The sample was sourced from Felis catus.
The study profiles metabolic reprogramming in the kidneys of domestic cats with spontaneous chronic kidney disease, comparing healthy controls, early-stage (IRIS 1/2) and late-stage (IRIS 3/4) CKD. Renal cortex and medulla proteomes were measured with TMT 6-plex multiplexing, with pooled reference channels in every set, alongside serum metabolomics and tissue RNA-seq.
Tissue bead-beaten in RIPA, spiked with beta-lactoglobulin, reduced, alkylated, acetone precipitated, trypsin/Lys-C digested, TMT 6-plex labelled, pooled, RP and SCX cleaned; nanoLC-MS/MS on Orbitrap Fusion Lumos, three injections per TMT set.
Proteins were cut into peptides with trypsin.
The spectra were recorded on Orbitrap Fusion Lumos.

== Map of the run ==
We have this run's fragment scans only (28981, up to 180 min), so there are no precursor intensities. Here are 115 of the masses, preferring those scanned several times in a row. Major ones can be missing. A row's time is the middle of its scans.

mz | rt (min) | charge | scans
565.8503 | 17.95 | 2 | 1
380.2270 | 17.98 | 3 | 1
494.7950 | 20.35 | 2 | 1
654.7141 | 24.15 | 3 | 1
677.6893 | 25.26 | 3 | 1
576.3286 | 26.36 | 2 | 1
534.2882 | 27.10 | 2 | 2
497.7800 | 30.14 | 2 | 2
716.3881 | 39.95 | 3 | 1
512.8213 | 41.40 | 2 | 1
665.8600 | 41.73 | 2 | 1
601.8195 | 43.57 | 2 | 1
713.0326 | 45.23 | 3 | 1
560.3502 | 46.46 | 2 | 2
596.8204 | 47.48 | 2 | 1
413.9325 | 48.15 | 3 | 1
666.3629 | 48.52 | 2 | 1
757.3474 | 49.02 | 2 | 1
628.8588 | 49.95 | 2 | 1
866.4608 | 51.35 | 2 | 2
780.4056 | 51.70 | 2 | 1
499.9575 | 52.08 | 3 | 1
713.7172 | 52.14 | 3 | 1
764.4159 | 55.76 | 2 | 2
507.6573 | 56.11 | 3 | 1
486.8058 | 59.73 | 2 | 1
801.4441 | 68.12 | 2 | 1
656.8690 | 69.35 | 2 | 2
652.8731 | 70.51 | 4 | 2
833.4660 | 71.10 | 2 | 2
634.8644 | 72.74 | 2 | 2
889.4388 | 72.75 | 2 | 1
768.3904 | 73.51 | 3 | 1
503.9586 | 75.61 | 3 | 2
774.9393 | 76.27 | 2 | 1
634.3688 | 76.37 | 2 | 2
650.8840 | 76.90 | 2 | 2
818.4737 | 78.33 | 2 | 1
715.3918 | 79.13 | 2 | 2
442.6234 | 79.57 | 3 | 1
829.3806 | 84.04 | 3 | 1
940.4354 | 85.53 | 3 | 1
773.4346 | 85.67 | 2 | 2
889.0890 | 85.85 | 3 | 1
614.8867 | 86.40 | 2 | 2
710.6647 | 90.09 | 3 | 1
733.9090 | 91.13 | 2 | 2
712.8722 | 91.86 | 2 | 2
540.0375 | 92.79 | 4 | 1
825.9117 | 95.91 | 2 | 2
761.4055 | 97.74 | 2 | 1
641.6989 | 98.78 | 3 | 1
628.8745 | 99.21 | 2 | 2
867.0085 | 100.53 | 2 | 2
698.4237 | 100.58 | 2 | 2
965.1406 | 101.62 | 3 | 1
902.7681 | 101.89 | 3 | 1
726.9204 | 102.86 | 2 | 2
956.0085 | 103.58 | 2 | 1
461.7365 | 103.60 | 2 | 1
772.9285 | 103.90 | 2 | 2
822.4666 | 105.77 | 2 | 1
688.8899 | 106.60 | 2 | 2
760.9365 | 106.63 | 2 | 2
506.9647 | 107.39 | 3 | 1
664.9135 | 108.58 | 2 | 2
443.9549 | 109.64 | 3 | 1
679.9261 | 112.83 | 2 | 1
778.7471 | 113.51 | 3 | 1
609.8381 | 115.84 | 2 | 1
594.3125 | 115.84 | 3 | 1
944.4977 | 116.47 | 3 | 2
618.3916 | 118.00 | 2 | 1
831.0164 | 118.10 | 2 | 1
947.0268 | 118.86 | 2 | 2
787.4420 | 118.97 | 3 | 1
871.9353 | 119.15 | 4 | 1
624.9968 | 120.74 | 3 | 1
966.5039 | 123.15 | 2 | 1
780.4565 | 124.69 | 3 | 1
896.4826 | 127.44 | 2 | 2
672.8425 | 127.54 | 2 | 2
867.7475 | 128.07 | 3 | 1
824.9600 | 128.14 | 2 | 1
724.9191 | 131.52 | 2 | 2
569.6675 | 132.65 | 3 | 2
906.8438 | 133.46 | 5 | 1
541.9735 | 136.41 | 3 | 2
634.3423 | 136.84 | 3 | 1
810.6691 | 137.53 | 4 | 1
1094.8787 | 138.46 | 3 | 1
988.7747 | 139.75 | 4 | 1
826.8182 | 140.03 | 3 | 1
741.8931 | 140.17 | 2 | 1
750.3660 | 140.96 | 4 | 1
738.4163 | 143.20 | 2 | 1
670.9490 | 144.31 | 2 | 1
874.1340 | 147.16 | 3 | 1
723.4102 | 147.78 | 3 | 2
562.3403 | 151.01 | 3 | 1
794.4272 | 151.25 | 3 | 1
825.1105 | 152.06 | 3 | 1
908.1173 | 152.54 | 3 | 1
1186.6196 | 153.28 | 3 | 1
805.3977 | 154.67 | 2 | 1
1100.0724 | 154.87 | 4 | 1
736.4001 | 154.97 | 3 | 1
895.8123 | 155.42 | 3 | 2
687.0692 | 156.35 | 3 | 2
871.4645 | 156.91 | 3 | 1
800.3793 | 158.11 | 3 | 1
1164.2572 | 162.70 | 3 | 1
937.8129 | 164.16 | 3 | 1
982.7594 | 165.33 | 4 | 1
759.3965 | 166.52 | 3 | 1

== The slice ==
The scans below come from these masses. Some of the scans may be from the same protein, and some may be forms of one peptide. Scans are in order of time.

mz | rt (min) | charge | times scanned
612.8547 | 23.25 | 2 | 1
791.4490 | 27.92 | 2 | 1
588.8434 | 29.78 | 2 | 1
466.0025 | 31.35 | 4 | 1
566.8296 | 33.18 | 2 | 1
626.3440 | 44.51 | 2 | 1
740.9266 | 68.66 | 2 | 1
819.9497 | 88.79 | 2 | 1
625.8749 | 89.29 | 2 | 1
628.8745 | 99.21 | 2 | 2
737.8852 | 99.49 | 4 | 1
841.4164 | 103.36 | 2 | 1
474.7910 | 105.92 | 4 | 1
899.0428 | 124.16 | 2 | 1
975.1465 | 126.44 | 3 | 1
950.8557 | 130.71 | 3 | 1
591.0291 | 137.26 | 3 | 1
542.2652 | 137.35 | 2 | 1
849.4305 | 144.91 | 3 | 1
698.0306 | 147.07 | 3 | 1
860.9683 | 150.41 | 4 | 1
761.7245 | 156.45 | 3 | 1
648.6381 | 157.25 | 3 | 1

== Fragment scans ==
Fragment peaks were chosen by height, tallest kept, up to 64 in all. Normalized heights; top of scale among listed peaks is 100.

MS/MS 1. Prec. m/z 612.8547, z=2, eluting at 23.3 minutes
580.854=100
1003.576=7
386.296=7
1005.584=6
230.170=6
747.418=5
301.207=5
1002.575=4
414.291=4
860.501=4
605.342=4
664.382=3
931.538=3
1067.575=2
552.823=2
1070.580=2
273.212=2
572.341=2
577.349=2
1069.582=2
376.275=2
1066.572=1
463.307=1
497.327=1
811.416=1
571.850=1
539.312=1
Candidates: {"(+229.16)-AIM(+15.99)SNSK(+229.16)": "90%"}
Interpreted peaks: 230.170 [tag ion], 273.212 [a(1)], 301.207 [b(1)], 376.275 [y(1)], 386.296 [a(2)], 414.291 [b(2)], 463.307 [y(2)], 497.327 [b(3)-CH4SO], 577.349 [y(3)], 580.854 [p-CH4SO++], 664.382 [y(4)], 747.418 [y(5)-CH4SO], 811.416 [y(5)], 860.501 [y(6)-CH4SO]

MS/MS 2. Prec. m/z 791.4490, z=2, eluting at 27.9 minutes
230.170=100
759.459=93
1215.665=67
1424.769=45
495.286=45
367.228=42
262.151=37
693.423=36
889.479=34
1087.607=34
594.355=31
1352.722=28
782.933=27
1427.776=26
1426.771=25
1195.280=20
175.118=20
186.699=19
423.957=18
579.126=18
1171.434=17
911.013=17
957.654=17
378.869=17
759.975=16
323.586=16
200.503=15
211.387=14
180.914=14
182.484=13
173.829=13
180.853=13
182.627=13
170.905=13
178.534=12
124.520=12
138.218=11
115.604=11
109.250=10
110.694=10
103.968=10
Candidates: {"(+229.16)-HQVVIANSIESR": "99%"}
Interpreted peaks: 175.118 [y(1)], 230.170 [tag ion], 262.151 [y(2)], 367.228 [b(1)], 495.286 [b(2)], 594.355 [b(3)], 693.423 [b(4)], 782.933 [p-NH3++], 889.479 [y(8)], 1087.607 [y(10)], 1215.665 [y(11)]

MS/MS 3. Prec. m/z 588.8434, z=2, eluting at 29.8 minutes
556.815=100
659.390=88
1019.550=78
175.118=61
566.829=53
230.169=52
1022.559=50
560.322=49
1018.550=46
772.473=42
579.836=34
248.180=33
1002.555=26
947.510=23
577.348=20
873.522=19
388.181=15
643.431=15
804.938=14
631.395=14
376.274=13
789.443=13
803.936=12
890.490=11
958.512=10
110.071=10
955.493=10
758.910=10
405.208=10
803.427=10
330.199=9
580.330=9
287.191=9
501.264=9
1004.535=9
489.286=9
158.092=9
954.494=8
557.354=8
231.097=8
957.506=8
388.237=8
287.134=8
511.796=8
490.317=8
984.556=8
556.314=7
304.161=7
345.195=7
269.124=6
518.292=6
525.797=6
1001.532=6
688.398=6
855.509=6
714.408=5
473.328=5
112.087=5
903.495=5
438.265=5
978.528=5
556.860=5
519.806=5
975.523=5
Candidates: {"(+229.16)-GTTAVLTER": "99%"}
Interpreted peaks: 112.087 [imm(R-NH3)], 158.092 [y(1)-NH3], 175.118 [y(1)], 230.169 [tag ion], 287.134 [y(2)-NH3], 287.191 [b(1)], 304.161 [y(2)], 388.181 [y(3)-NH3], 388.237 [b(2)], 405.208 [y(3)], 489.286 [b(3)], 501.264 [y(4)-NH3], 518.292 [y(4)], 560.322 [b(4)], 579.836 [p-H2O++], 580.330 [p-NH3++], 631.395 [a(5)], 659.390 [b(5)], 688.398 [y(6)], 772.473 [b(6)], 789.443 [y(7)], 855.509 [b(7)-H2O], 873.522 [b(7)], 890.490 [y(8)], 984.556 [b(8)-H2O], 1002.555 [b(8)]

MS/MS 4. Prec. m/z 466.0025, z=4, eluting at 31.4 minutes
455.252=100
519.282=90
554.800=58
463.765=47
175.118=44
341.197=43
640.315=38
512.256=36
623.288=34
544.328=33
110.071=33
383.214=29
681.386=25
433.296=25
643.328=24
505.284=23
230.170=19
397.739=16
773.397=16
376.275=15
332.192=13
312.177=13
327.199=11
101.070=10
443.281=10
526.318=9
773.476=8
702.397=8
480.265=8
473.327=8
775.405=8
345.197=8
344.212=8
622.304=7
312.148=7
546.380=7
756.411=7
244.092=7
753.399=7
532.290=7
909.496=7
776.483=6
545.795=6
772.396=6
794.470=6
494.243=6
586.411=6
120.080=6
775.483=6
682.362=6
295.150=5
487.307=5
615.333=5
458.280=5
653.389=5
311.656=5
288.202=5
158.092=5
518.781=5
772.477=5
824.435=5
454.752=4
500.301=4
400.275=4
Candidates: {"(+229.16)-NVTHIDQALQEAHR": "99%"}
Interpreted peaks: 101.070 [imm(Q)], 110.071 [imm(H)], 158.092 [y(1)-NH3], 175.118 [y(1)], 230.170 [tag ion], 244.092 [internal DQ], 295.150 [y(2)-NH3], 311.656 [y(5)-H2O++], 312.148 [y(5)-NH3++], 312.177 [y(2)], 332.192 [b(4)-H2O++], 341.197 [b(4)++], 344.212 [b(1)], 383.214 [y(3)], 397.739 [b(5)++], 443.281 [b(2)], 455.252 [b(6)++], 494.243 [y(4)-H2O], 512.256 [y(4)], 519.282 [b(7)++], 526.318 [b(3)-H2O], 544.328 [b(3)], 545.795 [b(8)-H2O++], 554.800 [b(8)++], 622.304 [y(5)-H2O], 623.288 [y(5)-NH3], 640.315 [y(5)], 653.389 [a(4)], 681.386 [b(4)], 753.399 [y(6)], 775.405 [b(12)++], 794.470 [b(5)], 824.435 [y(7)], 909.496 [b(6)]

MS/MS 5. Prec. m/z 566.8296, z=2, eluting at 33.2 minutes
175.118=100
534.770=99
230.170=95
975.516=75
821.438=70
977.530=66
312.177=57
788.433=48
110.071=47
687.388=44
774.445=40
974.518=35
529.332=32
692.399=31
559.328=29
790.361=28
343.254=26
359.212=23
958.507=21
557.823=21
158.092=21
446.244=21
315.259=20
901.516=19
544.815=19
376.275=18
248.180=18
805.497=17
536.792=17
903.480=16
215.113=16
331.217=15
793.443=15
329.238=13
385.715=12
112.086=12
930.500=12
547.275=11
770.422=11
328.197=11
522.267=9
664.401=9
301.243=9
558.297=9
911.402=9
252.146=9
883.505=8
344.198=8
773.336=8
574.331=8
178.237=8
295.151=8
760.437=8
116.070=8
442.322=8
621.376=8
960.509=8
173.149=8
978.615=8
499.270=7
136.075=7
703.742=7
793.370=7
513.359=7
Candidates: {"(+229.16)-ESIQTLGR": "99%"}
Interpreted peaks: 112.086 [imm(R-NH3)], 158.092 [y(1)-NH3], 175.118 [y(1)], 215.113 [y(2)-NH3], 230.170 [tag ion], 328.197 [y(3)-NH3], 331.217 [a(1)], 359.212 [b(1)], 446.244 [b(2)], 557.823 [p-H2O++], 559.328 [b(3)], 574.331 [y(5)], 687.388 [b(4)], 760.437 [a(5)], 770.422 [b(5)-H2O], 774.445 [y(7)], 788.433 [b(5)], 883.505 [b(6)-H2O], 901.516 [b(6)]

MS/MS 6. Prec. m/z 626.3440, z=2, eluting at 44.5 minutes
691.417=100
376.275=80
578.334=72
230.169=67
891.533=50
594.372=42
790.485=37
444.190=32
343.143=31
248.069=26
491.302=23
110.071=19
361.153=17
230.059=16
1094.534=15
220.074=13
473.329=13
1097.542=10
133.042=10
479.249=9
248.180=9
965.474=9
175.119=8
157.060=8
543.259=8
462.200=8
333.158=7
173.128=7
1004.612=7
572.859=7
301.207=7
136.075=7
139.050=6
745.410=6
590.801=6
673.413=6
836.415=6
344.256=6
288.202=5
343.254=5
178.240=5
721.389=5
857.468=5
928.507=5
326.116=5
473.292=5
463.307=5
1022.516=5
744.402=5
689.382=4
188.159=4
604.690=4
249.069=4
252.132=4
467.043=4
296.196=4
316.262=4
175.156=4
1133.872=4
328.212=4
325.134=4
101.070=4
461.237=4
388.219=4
Candidates: {"C(+57.02)SITVISDK(+229.16)": "99%"}
Interpreted peaks: 133.042 [a(1)], 220.074 [a(2)], 230.059 [b(2)-H2O], 230.169 [tag ion], 248.069 [b(2)], 333.158 [a(3)], 343.143 [b(3)-H2O], 361.153 [b(3)], 376.275 [y(1)], 444.190 [b(4)-H2O], 462.200 [b(4)], 473.292 [y(2)-H2O], 491.302 [y(2)], 543.259 [b(5)-H2O], 578.334 [y(3)], 673.413 [y(4)-H2O], 691.417 [y(4)], 790.485 [y(5)], 891.533 [y(6)], 1004.612 [y(7)]

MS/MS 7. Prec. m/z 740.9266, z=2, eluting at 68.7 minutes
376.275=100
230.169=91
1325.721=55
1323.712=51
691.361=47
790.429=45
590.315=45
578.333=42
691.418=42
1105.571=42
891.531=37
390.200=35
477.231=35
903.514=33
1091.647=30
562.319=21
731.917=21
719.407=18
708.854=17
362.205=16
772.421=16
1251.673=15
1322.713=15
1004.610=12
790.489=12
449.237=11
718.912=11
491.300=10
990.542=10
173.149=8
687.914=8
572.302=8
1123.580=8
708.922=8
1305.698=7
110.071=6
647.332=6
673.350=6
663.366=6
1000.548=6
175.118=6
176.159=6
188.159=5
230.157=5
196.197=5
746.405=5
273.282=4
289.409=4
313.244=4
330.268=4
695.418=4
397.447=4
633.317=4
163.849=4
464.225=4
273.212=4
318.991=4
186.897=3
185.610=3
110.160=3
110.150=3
Against scan 6, this peptide measures about 229.17 Da heavier. Shared peaks include scan 6's y(1), y(2), y(3), y(4), y(5), y(6) and y(7). Moved by the same mass: that scan's b(2) to 477.231, b(3) to 590.315, b(4) to 691.361.
Candidates: {"(+229.16)-C(+57.02)SITVISDK(+229.16)": "99%"}
Interpreted peaks: 230.169 [tag ion], 362.205 [a(1)], 376.275 [y(1)], 390.200 [b(1)], 449.237 [a(2)], 477.231 [b(2)], 491.300 [y(2)], 562.319 [a(3)], 572.302 [b(3)-H2O], 578.333 [y(3)], 590.315 [b(3)], 663.366 [a(4)], 673.350 [b(4)-H2O], 691.361 [b(4)], 691.418 [y(4)], 731.917 [p-H2O++], 772.421 [b(5)-H2O], 790.429 [b(5)], 790.489 [y(5)], 891.531 [y(6)], 903.514 [b(6)], 990.542 [b(7)], 1004.610 [y(7)], 1091.647 [y(8)], 1105.571 [b(8)]

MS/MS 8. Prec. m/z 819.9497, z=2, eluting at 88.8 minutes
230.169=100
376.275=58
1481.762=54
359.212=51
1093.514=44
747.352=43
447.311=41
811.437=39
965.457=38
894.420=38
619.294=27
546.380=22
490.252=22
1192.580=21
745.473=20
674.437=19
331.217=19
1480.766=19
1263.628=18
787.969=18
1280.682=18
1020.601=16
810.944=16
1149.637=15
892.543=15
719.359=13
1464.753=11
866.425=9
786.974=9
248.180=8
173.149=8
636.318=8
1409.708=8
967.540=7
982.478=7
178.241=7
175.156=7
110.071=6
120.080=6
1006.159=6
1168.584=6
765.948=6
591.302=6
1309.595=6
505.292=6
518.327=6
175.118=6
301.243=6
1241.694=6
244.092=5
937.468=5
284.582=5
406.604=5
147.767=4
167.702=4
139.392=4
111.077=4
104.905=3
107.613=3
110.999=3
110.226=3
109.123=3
Candidates: {"(+229.16)-EMEQFAQVAK(+229.16)": "99%"}
Interpreted peaks: 120.080 [imm(F)], 230.169 [tag ion], 331.217 [a(1)], 359.212 [b(1)], 376.275 [y(1)], 447.311 [y(2)], 490.252 [b(2)], 546.380 [y(3)], 591.302 [a(3)], 619.294 [b(3)], 674.437 [y(4)], 719.359 [a(4)], 745.473 [y(5)], 747.352 [b(4)], 810.944 [p-H2O++], 811.437 [p-NH3++], 866.425 [a(5)], 892.543 [y(6)], 894.420 [b(5)], 937.468 [a(6)], 965.457 [b(6)], 1020.601 [y(7)], 1093.514 [b(7)], 1149.637 [y(8)], 1192.580 [b(8)], 1263.628 [b(9)], 1280.682 [y(9)]

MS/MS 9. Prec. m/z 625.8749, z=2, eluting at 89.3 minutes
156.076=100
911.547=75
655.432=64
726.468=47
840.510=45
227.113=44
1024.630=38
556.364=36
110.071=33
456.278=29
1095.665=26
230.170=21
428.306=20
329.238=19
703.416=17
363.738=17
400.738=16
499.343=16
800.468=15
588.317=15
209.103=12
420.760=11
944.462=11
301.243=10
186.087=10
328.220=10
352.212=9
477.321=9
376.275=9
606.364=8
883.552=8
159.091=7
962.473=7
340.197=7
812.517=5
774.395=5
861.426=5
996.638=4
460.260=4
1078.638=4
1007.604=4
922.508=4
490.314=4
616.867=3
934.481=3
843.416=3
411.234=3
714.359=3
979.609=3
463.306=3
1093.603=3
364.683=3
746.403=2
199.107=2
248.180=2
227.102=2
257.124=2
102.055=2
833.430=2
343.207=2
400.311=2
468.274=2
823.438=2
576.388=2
Candidates: {"(+229.16)-VVAGVANALAH": "99%"}
Interpreted peaks: 110.071 [imm(H)], 156.076 [y(1)], 186.087 [internal AN], 209.103 [y(2)-H2O], 227.113 [y(2)], 230.170 [tag ion], 257.124 [internal ANA], 301.243 [a(1)], 329.238 [b(1)], 340.197 [y(3)], 400.311 [a(2)], 411.234 [y(4)], 428.306 [b(2)], 499.343 [b(3)], 556.364 [b(4)], 616.867 [p-H2O++], 655.432 [b(5)], 726.468 [b(6)], 812.517 [a(7)], 823.438 [y(9)], 840.510 [b(7)], 883.552 [a(8)], 911.547 [b(8)], 922.508 [y(10)], 996.638 [a(9)], 1007.604 [b(9)-NH3], 1024.630 [b(9)], 1078.638 [b(10)-NH3], 1095.665 [b(10)]

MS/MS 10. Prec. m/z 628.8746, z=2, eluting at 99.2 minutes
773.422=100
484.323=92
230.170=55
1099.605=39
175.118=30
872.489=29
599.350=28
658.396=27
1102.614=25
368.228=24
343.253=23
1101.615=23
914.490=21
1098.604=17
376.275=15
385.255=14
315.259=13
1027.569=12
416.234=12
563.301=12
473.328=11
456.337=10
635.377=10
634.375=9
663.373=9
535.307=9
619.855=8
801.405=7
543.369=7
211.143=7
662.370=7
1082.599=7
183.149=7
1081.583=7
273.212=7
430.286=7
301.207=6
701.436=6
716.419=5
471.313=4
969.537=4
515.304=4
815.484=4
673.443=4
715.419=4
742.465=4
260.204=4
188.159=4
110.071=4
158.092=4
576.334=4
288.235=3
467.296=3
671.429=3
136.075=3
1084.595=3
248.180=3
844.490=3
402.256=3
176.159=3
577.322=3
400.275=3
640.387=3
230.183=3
Candidates: {"(+229.16)-ILSDDVPIR": "99%"}
Interpreted peaks: 158.092 [y(1)-NH3], 175.118 [y(1)], 183.149 [internal PI-CO], 211.143 [internal PI], 230.170 [tag ion], 315.259 [a(1)], 343.253 [b(1)], 368.228 [y(3)-NH3], 385.255 [y(3)], 456.337 [b(2)], 467.296 [y(4)-NH3], 484.323 [y(4)], 543.369 [b(3)], 599.350 [y(5)], 640.387 [b(4)-H2O], 658.396 [b(4)], 773.422 [b(5)], 801.405 [y(7)], 844.490 [a(6)], 872.489 [b(6)], 914.490 [y(8)], 969.537 [b(7)]

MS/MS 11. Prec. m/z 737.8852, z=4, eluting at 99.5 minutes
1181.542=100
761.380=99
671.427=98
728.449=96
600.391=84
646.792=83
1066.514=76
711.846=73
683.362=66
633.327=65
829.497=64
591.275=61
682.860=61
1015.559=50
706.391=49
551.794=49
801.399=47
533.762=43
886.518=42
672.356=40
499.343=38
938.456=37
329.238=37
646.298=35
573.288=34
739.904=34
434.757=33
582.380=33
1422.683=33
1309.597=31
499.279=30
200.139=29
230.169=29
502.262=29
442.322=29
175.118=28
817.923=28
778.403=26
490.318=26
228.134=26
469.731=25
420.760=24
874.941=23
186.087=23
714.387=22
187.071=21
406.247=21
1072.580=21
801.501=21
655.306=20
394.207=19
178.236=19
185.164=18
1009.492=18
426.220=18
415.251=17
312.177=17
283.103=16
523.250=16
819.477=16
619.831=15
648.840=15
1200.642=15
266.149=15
Candidates: {"(+229.16)-VLGTAGTGEGQNIVLQN(+0.98)GAHEVFNHR": "99%"}
Interpreted peaks: 175.118 [y(1)], 186.087 [internal GQ], 187.071 [internal GE], 200.139 [internal NI-CO], 228.134 [internal NI], 230.169 [tag ion], 312.177 [y(2)], 329.238 [b(1)], 426.220 [y(3)], 442.322 [b(2)], 469.731 [y(7)++], 499.343 [b(3)], 533.762 [y(9)++], 573.288 [y(4)], 582.380 [b(4)-H2O], 591.275 [y(10)++], 600.391 [b(4)], 646.298 [y(11)-H2O++], 646.792 [y(11)-NH3++], 655.306 [y(11)++], 671.427 [b(5)], 672.356 [y(5)], 711.846 [y(12)++], 728.449 [b(6)], 761.380 [y(13)++], 801.399 [y(6)], 801.501 [a(7)], 817.923 [y(14)++], 829.497 [b(7)], 874.941 [y(15)++], 886.518 [b(8)], 938.456 [y(7)], 1009.492 [y(8)], 1015.559 [b(9)], 1066.514 [y(9)], 1072.580 [b(10)], 1181.542 [y(10)], 1200.642 [b(11)], 1309.597 [y(11)], 1422.683 [y(12)]

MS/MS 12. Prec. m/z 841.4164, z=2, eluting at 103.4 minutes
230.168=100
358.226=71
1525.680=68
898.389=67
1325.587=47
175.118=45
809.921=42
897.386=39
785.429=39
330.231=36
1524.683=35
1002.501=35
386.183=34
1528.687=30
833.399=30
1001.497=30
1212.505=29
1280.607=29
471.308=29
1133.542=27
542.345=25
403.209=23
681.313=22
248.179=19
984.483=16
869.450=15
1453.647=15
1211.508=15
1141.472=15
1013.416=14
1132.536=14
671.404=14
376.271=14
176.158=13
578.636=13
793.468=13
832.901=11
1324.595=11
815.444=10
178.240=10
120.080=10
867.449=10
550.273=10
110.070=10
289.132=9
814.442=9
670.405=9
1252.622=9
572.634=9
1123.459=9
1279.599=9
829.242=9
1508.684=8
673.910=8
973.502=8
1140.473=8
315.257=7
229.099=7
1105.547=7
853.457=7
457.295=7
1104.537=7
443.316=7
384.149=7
Candidates: {"(+229.16)-QLAQDSEMFPMR": "99%"}
Interpreted peaks: 120.080 [imm(F)], 175.118 [y(1)], 230.168 [tag ion], 289.132 [y(2)-NH3], 330.231 [a(1)], 358.226 [b(1)], 386.183 [y(3)-NH3], 403.209 [y(3)], 443.316 [a(2)], 471.308 [b(2)], 542.345 [b(3)], 550.273 [y(4)], 670.405 [b(4)], 681.313 [y(5)], 785.429 [b(5)], 832.901 [p-NH3++], 897.386 [y(7)], 973.502 [a(7)], 984.483 [b(7)-NH3], 1001.497 [b(7)], 1002.501 [b(7) M+1], 1132.536 [b(8)], 1140.473 [y(9)], 1211.508 [y(10)], 1279.599 [b(9)], 1324.595 [y(11)]

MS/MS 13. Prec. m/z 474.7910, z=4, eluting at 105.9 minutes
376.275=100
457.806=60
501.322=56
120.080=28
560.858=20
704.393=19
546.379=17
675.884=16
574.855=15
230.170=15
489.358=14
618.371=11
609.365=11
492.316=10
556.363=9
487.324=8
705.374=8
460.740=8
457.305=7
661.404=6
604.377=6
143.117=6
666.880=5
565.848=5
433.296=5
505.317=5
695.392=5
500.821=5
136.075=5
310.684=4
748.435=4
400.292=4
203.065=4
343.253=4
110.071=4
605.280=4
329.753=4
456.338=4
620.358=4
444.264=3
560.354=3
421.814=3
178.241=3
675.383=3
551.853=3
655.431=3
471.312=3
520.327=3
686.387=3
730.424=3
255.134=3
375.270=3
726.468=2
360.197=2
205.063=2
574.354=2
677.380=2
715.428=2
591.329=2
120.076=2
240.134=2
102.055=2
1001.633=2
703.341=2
Candidates: {"(+229.16)-K(+229.16)VLN(+0.98)SFSDGLK(+229.16)": "98%"}
Interpreted peaks: 120.080 [imm(F)], 203.065 [internal N(+0.98)S], 230.170 [tag ion], 376.275 [y(1)], 400.292 [b(3)++], 457.806 [b(4)++], 489.358 [y(2)], 492.316 [b(5)-H2O++], 501.322 [b(5)++], 546.379 [y(3)], 565.848 [b(6)-H2O++], 574.855 [b(6)++], 609.365 [b(7)-H2O++], 618.371 [b(7)++], 661.404 [y(4)], 666.880 [b(8)-H2O++], 675.884 [b(8)++], 695.392 [b(9)-H2O++], 704.393 [b(9)++], 730.424 [y(5)-H2O], 748.435 [y(5)], 1001.633 [b(5)]

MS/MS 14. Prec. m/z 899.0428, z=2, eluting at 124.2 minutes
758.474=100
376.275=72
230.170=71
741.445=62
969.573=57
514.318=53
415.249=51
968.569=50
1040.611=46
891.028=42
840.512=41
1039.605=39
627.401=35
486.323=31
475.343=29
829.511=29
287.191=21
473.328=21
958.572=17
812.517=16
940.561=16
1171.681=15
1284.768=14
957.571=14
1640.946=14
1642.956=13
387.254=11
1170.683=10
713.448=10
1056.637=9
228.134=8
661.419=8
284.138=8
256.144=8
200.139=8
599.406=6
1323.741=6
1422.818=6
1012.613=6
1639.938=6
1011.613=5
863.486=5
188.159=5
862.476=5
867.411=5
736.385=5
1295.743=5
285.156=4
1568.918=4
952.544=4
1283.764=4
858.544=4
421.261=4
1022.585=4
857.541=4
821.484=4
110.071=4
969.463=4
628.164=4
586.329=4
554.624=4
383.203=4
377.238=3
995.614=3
Candidates: {"(+229.16)-GQVLNVQAPWVK(+229.16)": "99%"}
Interpreted peaks: 200.139 [internal QV-CO], 228.134 [internal QV], 230.170 [tag ion], 256.144 [internal PW-CO], 284.138 [internal PW], 287.191 [b(1)], 376.275 [y(1)], 387.254 [a(2)], 415.249 [b(2)], 475.343 [y(2)], 486.323 [a(3)], 514.318 [b(3)], 599.406 [a(4)], 627.401 [b(4)], 661.419 [y(3)], 713.448 [a(5)], 741.445 [b(5)], 758.474 [y(4)], 812.517 [a(6)], 829.511 [y(5)], 840.512 [b(6)], 957.571 [y(6)], 968.569 [b(7)], 969.573 [b(7) M+1], 1011.613 [a(8)], 1012.613 [a(8) M+1], 1022.585 [b(8)-NH3], 1039.605 [b(8)], 1040.611 [b(8) M+1], 1056.637 [y(7)], 1170.683 [y(8)], 1171.681 [y(8) M+1], 1283.764 [y(9)]

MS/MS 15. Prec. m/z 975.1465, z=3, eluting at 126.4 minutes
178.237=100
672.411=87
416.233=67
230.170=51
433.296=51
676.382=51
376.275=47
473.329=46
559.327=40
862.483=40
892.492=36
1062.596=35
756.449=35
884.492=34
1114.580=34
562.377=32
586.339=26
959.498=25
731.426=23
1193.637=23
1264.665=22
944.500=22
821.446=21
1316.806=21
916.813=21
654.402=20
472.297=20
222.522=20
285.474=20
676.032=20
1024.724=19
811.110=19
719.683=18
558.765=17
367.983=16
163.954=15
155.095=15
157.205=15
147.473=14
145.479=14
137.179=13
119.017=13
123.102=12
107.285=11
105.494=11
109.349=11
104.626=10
Candidates: {"(+229.16)-LESLPDTEDQETMDINSVNEGK(+229.16) via the M+1 peak": "85%", "something unlisted": "15%"}
Interpreted peaks: 230.170 [tag ion], 376.275 [y(1)], 433.296 [y(2)], 472.297 [b(2)], 559.327 [b(3)], 654.402 [b(4)-H2O], 672.411 [b(4)], 676.382 [y(4)], 862.483 [y(6)], 884.492 [b(6)], 959.498 [y(7)-NH3], 1114.580 [b(8)]

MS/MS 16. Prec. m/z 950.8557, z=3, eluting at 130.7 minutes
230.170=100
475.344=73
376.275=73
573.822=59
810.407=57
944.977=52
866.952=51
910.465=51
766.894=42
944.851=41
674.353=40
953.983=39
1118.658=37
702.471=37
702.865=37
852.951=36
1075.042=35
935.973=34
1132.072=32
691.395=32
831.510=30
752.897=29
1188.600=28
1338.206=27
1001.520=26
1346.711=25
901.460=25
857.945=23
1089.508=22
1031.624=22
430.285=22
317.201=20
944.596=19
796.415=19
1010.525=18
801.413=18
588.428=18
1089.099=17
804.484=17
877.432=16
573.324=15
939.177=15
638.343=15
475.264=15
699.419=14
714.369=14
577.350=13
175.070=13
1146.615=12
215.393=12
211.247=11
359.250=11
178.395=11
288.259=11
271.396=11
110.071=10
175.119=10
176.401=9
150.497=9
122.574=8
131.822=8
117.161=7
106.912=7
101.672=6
Candidates: {"(+229.16)-SLEDK(+229.16)DEEQSLSSLENIVK(+229.16)": "99%"}
Interpreted peaks: 175.070 [internal SS], 230.170 [tag ion], 317.201 [b(1)], 359.250 [y(1)-NH3], 376.275 [y(1)], 430.285 [b(2)], 475.344 [y(2)], 573.822 [b(6)++], 588.428 [y(3)], 638.343 [b(7)++], 674.353 [b(4)], 702.471 [y(4)], 702.865 [b(8)++], 766.894 [b(9)++], 801.413 [b(10)-H2O++], 810.407 [b(10)++], 831.510 [y(5)], 852.951 [y(13)++], 857.945 [b(11)-H2O++], 866.952 [b(11)++], 901.460 [b(12)-H2O++], 910.465 [b(12)++], 944.596 [y(6)], 944.851 [p-H2O+++], 944.977 [b(13)-H2O++], 953.983 [b(13)++], 1001.520 [b(14)-H2O++], 1010.525 [b(14)++], 1075.042 [b(15)++], 1089.099 [y(15)++], 1118.658 [y(8)], 1132.072 [b(16)++], 1146.615 [y(16)++], 1188.600 [b(17)++]

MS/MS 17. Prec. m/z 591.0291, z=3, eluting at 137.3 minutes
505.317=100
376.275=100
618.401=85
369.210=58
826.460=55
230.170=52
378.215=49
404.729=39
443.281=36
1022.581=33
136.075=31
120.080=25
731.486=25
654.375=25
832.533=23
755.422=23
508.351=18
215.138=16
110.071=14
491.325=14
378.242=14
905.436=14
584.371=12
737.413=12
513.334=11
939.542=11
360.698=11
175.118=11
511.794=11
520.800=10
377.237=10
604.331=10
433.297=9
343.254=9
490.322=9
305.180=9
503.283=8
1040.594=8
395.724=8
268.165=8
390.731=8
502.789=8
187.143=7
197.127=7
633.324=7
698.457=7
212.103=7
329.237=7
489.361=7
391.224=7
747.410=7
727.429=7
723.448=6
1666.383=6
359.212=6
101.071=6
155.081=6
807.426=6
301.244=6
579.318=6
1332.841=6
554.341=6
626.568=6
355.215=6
Candidates: {"(+229.16)-VNPNTALTLLEK(+229.16)": "99%"}
Interpreted peaks: 187.143 [internal LT-CO], 197.127 [internal LT-H2O], 212.103 [internal NP], 215.138 [internal LT], 230.170 [tag ion], 301.244 [a(1)], 329.237 [b(1)], 376.275 [y(1)], 443.281 [b(2)], 505.317 [y(2)], 618.401 [y(3)], 654.375 [b(4)], 727.429 [a(5)], 731.486 [y(4)], 737.413 [b(5)-H2O], 755.422 [b(5)], 826.460 [b(6)], 832.533 [y(5)], 939.542 [b(7)], 1022.581 [b(8)-H2O], 1040.594 [b(8)]

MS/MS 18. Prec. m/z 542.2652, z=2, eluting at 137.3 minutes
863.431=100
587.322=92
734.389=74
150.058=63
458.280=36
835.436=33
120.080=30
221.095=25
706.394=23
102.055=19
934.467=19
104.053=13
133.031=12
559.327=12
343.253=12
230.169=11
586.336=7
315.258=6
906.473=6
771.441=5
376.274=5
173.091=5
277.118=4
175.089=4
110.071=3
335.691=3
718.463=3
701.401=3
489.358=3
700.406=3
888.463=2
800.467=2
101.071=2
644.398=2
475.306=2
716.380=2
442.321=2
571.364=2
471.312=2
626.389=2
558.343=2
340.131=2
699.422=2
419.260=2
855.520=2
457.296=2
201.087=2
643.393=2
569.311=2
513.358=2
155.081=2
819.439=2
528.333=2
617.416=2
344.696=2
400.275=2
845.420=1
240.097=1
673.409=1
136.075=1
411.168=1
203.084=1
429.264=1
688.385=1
Candidates: {"(+229.16)-IDEFEAM": "99%"}
Interpreted peaks: 102.055 [imm(E)], 104.053 [imm(M)], 120.080 [imm(F)], 150.058 [y(1)], 173.091 [internal EA-CO], 201.087 [internal EA], 203.084 [y(2)-H2O], 221.095 [y(2)], 230.169 [tag ion], 277.118 [internal EF], 315.258 [a(1)], 343.253 [b(1)], 458.280 [b(2)], 559.327 [a(3)], 569.311 [b(3)-H2O], 587.322 [b(3)], 706.394 [a(4)], 716.380 [b(4)-H2O], 734.389 [b(4)], 835.436 [a(5)], 845.420 [b(5)-H2O], 863.431 [b(5)], 906.473 [a(6)], 934.467 [b(6)]

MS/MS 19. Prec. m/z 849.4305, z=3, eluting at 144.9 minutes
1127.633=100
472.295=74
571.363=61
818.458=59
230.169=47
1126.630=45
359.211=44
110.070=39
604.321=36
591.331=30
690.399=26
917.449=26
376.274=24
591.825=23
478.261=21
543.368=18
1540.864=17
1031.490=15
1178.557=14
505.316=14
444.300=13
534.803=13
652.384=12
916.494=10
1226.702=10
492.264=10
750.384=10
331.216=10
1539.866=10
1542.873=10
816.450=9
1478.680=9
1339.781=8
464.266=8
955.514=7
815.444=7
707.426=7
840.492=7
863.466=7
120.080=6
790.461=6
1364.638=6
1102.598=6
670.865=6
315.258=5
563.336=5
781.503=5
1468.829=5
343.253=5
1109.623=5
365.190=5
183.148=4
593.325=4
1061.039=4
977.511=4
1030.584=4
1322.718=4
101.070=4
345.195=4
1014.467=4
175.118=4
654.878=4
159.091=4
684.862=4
Candidates: {"(+229.16)-DFVVQHLNWFNPTDGVIC(+57.02)R": "99%"}
Interpreted peaks: 101.070 [imm(Q)], 110.070 [imm(H)], 120.080 [imm(F)], 159.091 [imm(W)], 175.118 [y(1)], 230.169 [tag ion], 345.195 [b(1)], 365.190 [internal VQH], 464.266 [a(2)], 478.261 [b(6)++], 492.264 [b(2)], 534.803 [b(7)++], 563.336 [a(3)], 591.331 [b(3)], 591.825 [b(8)++], 604.321 [y(5)], 684.862 [b(9)++], 690.399 [b(4)], 790.461 [a(5)], 818.458 [b(5)], 917.449 [y(8)], 955.514 [b(6)], 1014.467 [y(9)-NH3], 1031.490 [y(9)], 1178.557 [y(10)], 1364.638 [y(11)], 1478.680 [y(12)]

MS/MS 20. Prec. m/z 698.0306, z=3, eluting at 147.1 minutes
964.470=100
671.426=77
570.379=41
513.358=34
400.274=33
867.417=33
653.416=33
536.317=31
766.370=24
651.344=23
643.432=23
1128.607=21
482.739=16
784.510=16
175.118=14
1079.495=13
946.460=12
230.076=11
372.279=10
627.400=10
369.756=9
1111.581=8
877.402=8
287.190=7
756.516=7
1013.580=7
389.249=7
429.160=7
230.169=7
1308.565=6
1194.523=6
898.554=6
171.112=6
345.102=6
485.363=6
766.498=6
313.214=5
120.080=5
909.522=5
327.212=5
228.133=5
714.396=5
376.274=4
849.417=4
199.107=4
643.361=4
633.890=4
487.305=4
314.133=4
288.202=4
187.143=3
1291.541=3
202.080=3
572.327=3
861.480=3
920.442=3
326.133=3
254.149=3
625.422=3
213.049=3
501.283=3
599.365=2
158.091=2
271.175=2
Candidates: {"(+229.16)-GLLGTLNDDPTDDFTLR": "99%"}
Interpreted peaks: 120.080 [imm(F)], 158.091 [y(1)-NH3], 171.112 [internal LG], 175.118 [y(1)], 199.107 [internal PT], 202.080 [internal ND-CO], 228.133 [internal LN], 230.076 [internal ND], 230.169 [tag ion], 271.175 [y(2)-NH3], 287.190 [b(1)], 288.202 [y(2)], 314.133 [internal DPT], 345.102 [internal NDD], 372.279 [a(2)], 389.249 [y(3)], 400.274 [b(2)], 429.160 [internal DDPT], 482.739 [y(8)++], 485.363 [a(3)], 513.358 [b(3)], 536.317 [y(4)], 570.379 [b(4)], 643.432 [a(5)], 651.344 [y(5)], 653.416 [b(5)-H2O], 671.426 [b(5)], 756.516 [a(6)], 766.370 [y(6)], 766.498 [b(6)-H2O], 784.510 [b(6)], 867.417 [y(7)], 898.554 [b(7)], 946.460 [y(8)-H2O], 964.470 [y(8)], 1013.580 [b(8)], 1079.495 [y(9)], 1111.581 [b(9)-NH3], 1128.607 [b(9)], 1194.523 [y(10)], 1291.541 [y(11)-NH3], 1308.565 [y(11)]

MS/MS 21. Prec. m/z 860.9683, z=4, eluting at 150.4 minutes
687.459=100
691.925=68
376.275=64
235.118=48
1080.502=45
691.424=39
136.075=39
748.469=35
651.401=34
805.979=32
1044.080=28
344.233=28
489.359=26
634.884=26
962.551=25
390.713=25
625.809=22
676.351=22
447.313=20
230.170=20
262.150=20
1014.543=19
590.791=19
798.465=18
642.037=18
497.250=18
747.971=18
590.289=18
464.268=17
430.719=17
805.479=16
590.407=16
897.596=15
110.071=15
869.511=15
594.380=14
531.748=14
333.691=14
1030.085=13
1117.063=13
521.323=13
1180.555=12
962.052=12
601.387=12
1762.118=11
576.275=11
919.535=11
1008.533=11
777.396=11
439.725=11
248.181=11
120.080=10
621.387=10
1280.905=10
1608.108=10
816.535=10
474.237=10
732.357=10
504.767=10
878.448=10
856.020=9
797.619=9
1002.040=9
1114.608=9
Candidates: {"(+229.16)-FSPDTTSDVAAGMLIPHVYPNTPIPTLK(+229.16)": "90%"}
Interpreted peaks: 110.071 [imm(H)], 120.080 [imm(F)], 136.075 [imm(Y)], 230.170 [tag ion], 344.233 [y(4)++], 376.275 [y(1)], 464.268 [b(2)], 474.237 [internal VYPN], 489.359 [y(2)], 497.250 [internal PHVY], 590.407 [y(3)], 676.351 [b(4)], 687.459 [y(4)], 777.396 [b(5)], 878.448 [b(6)], 897.596 [y(6)], 1080.502 [b(8)]

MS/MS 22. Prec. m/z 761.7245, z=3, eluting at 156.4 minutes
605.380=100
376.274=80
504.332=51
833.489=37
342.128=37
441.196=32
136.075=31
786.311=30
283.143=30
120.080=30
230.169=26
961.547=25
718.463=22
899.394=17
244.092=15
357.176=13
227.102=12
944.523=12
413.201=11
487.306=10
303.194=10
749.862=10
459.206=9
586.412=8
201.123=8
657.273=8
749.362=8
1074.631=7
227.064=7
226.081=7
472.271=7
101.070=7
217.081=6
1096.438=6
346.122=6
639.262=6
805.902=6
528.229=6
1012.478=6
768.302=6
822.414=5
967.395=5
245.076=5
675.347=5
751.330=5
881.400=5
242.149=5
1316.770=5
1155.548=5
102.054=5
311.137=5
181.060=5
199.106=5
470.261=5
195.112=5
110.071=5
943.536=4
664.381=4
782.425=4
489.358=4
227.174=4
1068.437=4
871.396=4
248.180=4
Candidates: {"FYPEDVSEELIQDITQK(+229.16)": "99%"}
Interpreted peaks: 101.070 [imm(Q)], 102.054 [imm(E)], 120.080 [imm(F)], 136.075 [imm(Y)], 199.106 [internal PE-CO], 217.081 [internal SE], 227.064 [internal ED-H2O], 227.102 [internal PE], 227.174 [internal LI], 230.169 [tag ion], 242.149 [internal IQ], 244.092 [internal QD], 245.076 [internal ED], 283.143 [a(2)], 303.194 [y(3)++], 311.137 [b(2)], 342.128 [internal PED], 346.122 [internal SEE], 357.176 [internal IQD], 376.274 [y(1)], 441.196 [internal PEDV], 459.206 [internal SEEL], 470.261 [internal LIQD], 472.271 [y(6)-H2O++], 487.306 [y(2)-NH3], 504.332 [y(2)], 528.229 [internal PEDVS], 605.380 [y(3)], 657.273 [internal PEDVSE], 718.463 [y(4)], 751.330 [b(6)], 833.489 [y(5)], 943.536 [y(6)-H2O], 944.523 [y(6)-NH3], 961.547 [y(6)], 967.395 [b(8)], 1074.631 [y(7)], 1096.438 [b(9)]

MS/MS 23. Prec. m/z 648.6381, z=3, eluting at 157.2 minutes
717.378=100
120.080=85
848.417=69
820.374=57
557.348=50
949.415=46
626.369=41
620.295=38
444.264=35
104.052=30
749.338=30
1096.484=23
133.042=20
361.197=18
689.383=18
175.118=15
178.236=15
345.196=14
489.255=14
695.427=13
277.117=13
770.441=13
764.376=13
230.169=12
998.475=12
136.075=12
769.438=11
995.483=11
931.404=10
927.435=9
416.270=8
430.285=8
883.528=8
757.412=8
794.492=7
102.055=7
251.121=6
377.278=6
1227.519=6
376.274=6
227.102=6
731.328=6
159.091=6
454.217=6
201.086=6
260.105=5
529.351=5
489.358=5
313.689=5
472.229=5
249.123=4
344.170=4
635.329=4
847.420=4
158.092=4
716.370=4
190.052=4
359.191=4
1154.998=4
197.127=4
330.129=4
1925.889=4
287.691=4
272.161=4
Candidates: {"(+229.16)-DVLC(+57.02)MFEAEMQWR": "99%"}
Interpreted peaks: 102.055 [imm(E)], 104.052 [imm(M)], 120.080 [imm(F)], 133.042 [imm(C(cam))], 158.092 [y(1)-NH3], 159.091 [imm(W)], 175.118 [y(1)], 201.086 [internal EA], 230.169 [tag ion], 249.123 [internal FE-CO], 260.105 [internal MQ], 277.117 [internal FE], 330.129 [internal EAE], 344.170 [y(2)-NH3], 345.196 [b(1)], 361.197 [y(2)], 416.270 [a(2)], 444.264 [b(2)], 472.229 [y(3)-NH3], 489.255 [y(3)], 529.351 [a(3)], 557.348 [b(3)], 620.295 [y(4)], 689.383 [a(4)], 717.378 [b(4)], 731.328 [y(5)-H2O], 749.338 [y(5)], 820.374 [y(6)], 848.417 [b(5)], 931.404 [y(7)-H2O], 949.415 [y(7)], 995.483 [b(6)], 1096.484 [y(8)], 1227.519 [y(9)]

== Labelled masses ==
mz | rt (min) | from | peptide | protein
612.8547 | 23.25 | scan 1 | (+229.16)-AIM(+15.99)SNSK(+229.16) | a variant or close relative of HBB
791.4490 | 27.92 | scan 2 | (+229.16)-HQVVIANSIESR | PPCS
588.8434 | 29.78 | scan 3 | (+229.16)-GTTAVLTER | PSMB7
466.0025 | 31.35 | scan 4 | (+229.16)-NVTHIDQALQEAHR | COQ5
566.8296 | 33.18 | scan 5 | (+229.16)-ESIQTLGR | SUSD2
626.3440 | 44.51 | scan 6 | C(+57.02)SITVISDK(+229.16) | DDO
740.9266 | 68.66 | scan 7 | (+229.16)-C(+57.02)SITVISDK(+229.16) | DDO
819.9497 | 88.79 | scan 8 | (+229.16)-EMEQFAQVAK(+229.16) | NDUFB10
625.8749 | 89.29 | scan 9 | (+229.16)-VVAGVANALAH | HBB (or a close relative)
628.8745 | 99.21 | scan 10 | (+229.16)-ILSDDVPIR | RAD23A
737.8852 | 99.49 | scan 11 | (+229.16)-VLGTAGTGEGQNIVLQN(+0.98)GAHEVFNHR | CRYZ
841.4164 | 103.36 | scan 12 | (+229.16)-QLAQDSEMFPMR | DDO
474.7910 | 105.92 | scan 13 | (+229.16)-K(+229.16)VLN(+0.98)SFSDGLK(+229.16) | HBB (or a close relative)
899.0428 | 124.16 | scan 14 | (+229.16)-GQVLNVQAPWVK(+229.16) | DDO
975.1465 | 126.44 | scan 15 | (+229.16)-LESLPDTEDQETMDINSVNEGK(+229.16) via the M+1 peak | SLK
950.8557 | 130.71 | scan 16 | (+229.16)-SLEDK(+229.16)DEEQSLSSLENIVK(+229.16) | SLK
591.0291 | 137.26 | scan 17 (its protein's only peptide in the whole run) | (+229.16)-VNPNTALTLLEK(+229.16) | EXOC6 (rests on one peptide)
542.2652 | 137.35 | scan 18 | (+229.16)-IDEFEAM | EZR
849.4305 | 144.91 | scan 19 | (+229.16)-DFVVQHLNWFNPTDGVIC(+57.02)R | SUSD2
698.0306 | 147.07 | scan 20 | (+229.16)-GLLGTLNDDPTDDFTLR | SUSD2
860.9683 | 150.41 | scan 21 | (+229.16)-FSPDTTSDVAAGMLIPHVYPNTPIPTLK(+229.16) | DDO
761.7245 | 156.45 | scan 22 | FYPEDVSEELIQDITQK(+229.16) | EZR
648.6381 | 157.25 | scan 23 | (+229.16)-DVLC(+57.02)MFEAEMQWR | NDUFB10

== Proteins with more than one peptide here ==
- Scans 1, 9 and 13: 3 peptides of Hemoglobin subunit beta-A/B (HBB, P07412) or of its close relatives.
- Scans 5, 19 and 20: 3 peptides of Sushi domain containing 2 (SUSD2, A0ABI7ZJR8). These scans cover residues 79-97, 100-107 and 595-611 of its 823 residues.
- Scans 6, 7, 12, 14 and 21: 4 peptides of D-aspartate oxidase (DDO, A0ABI7VYI5). These scans cover residues 62-98 and 222-245 of its 375 residues.
- Scans 8 and 23: 2 peptides of NADH dehydrogenase [ubiquinone] 1 beta subcomplex subunit 10 (NDUFB10, A0ABI7WCT0). These scans cover residues 75-87 and 122-131 of its 170 residues.
- Scans 15 and 16: 2 peptides of non-specific serine/threonine protein kinase (SLK, A0ABI7VZE5). These scans cover residues 431-452 and 615-633 of its 1241 residues.
- Scans 18 and 22: 2 peptides of FERM domain-containing protein (EZR, A0ABI7YAT5). These scans cover residues 84-100 and 580-586 of its 586 residues.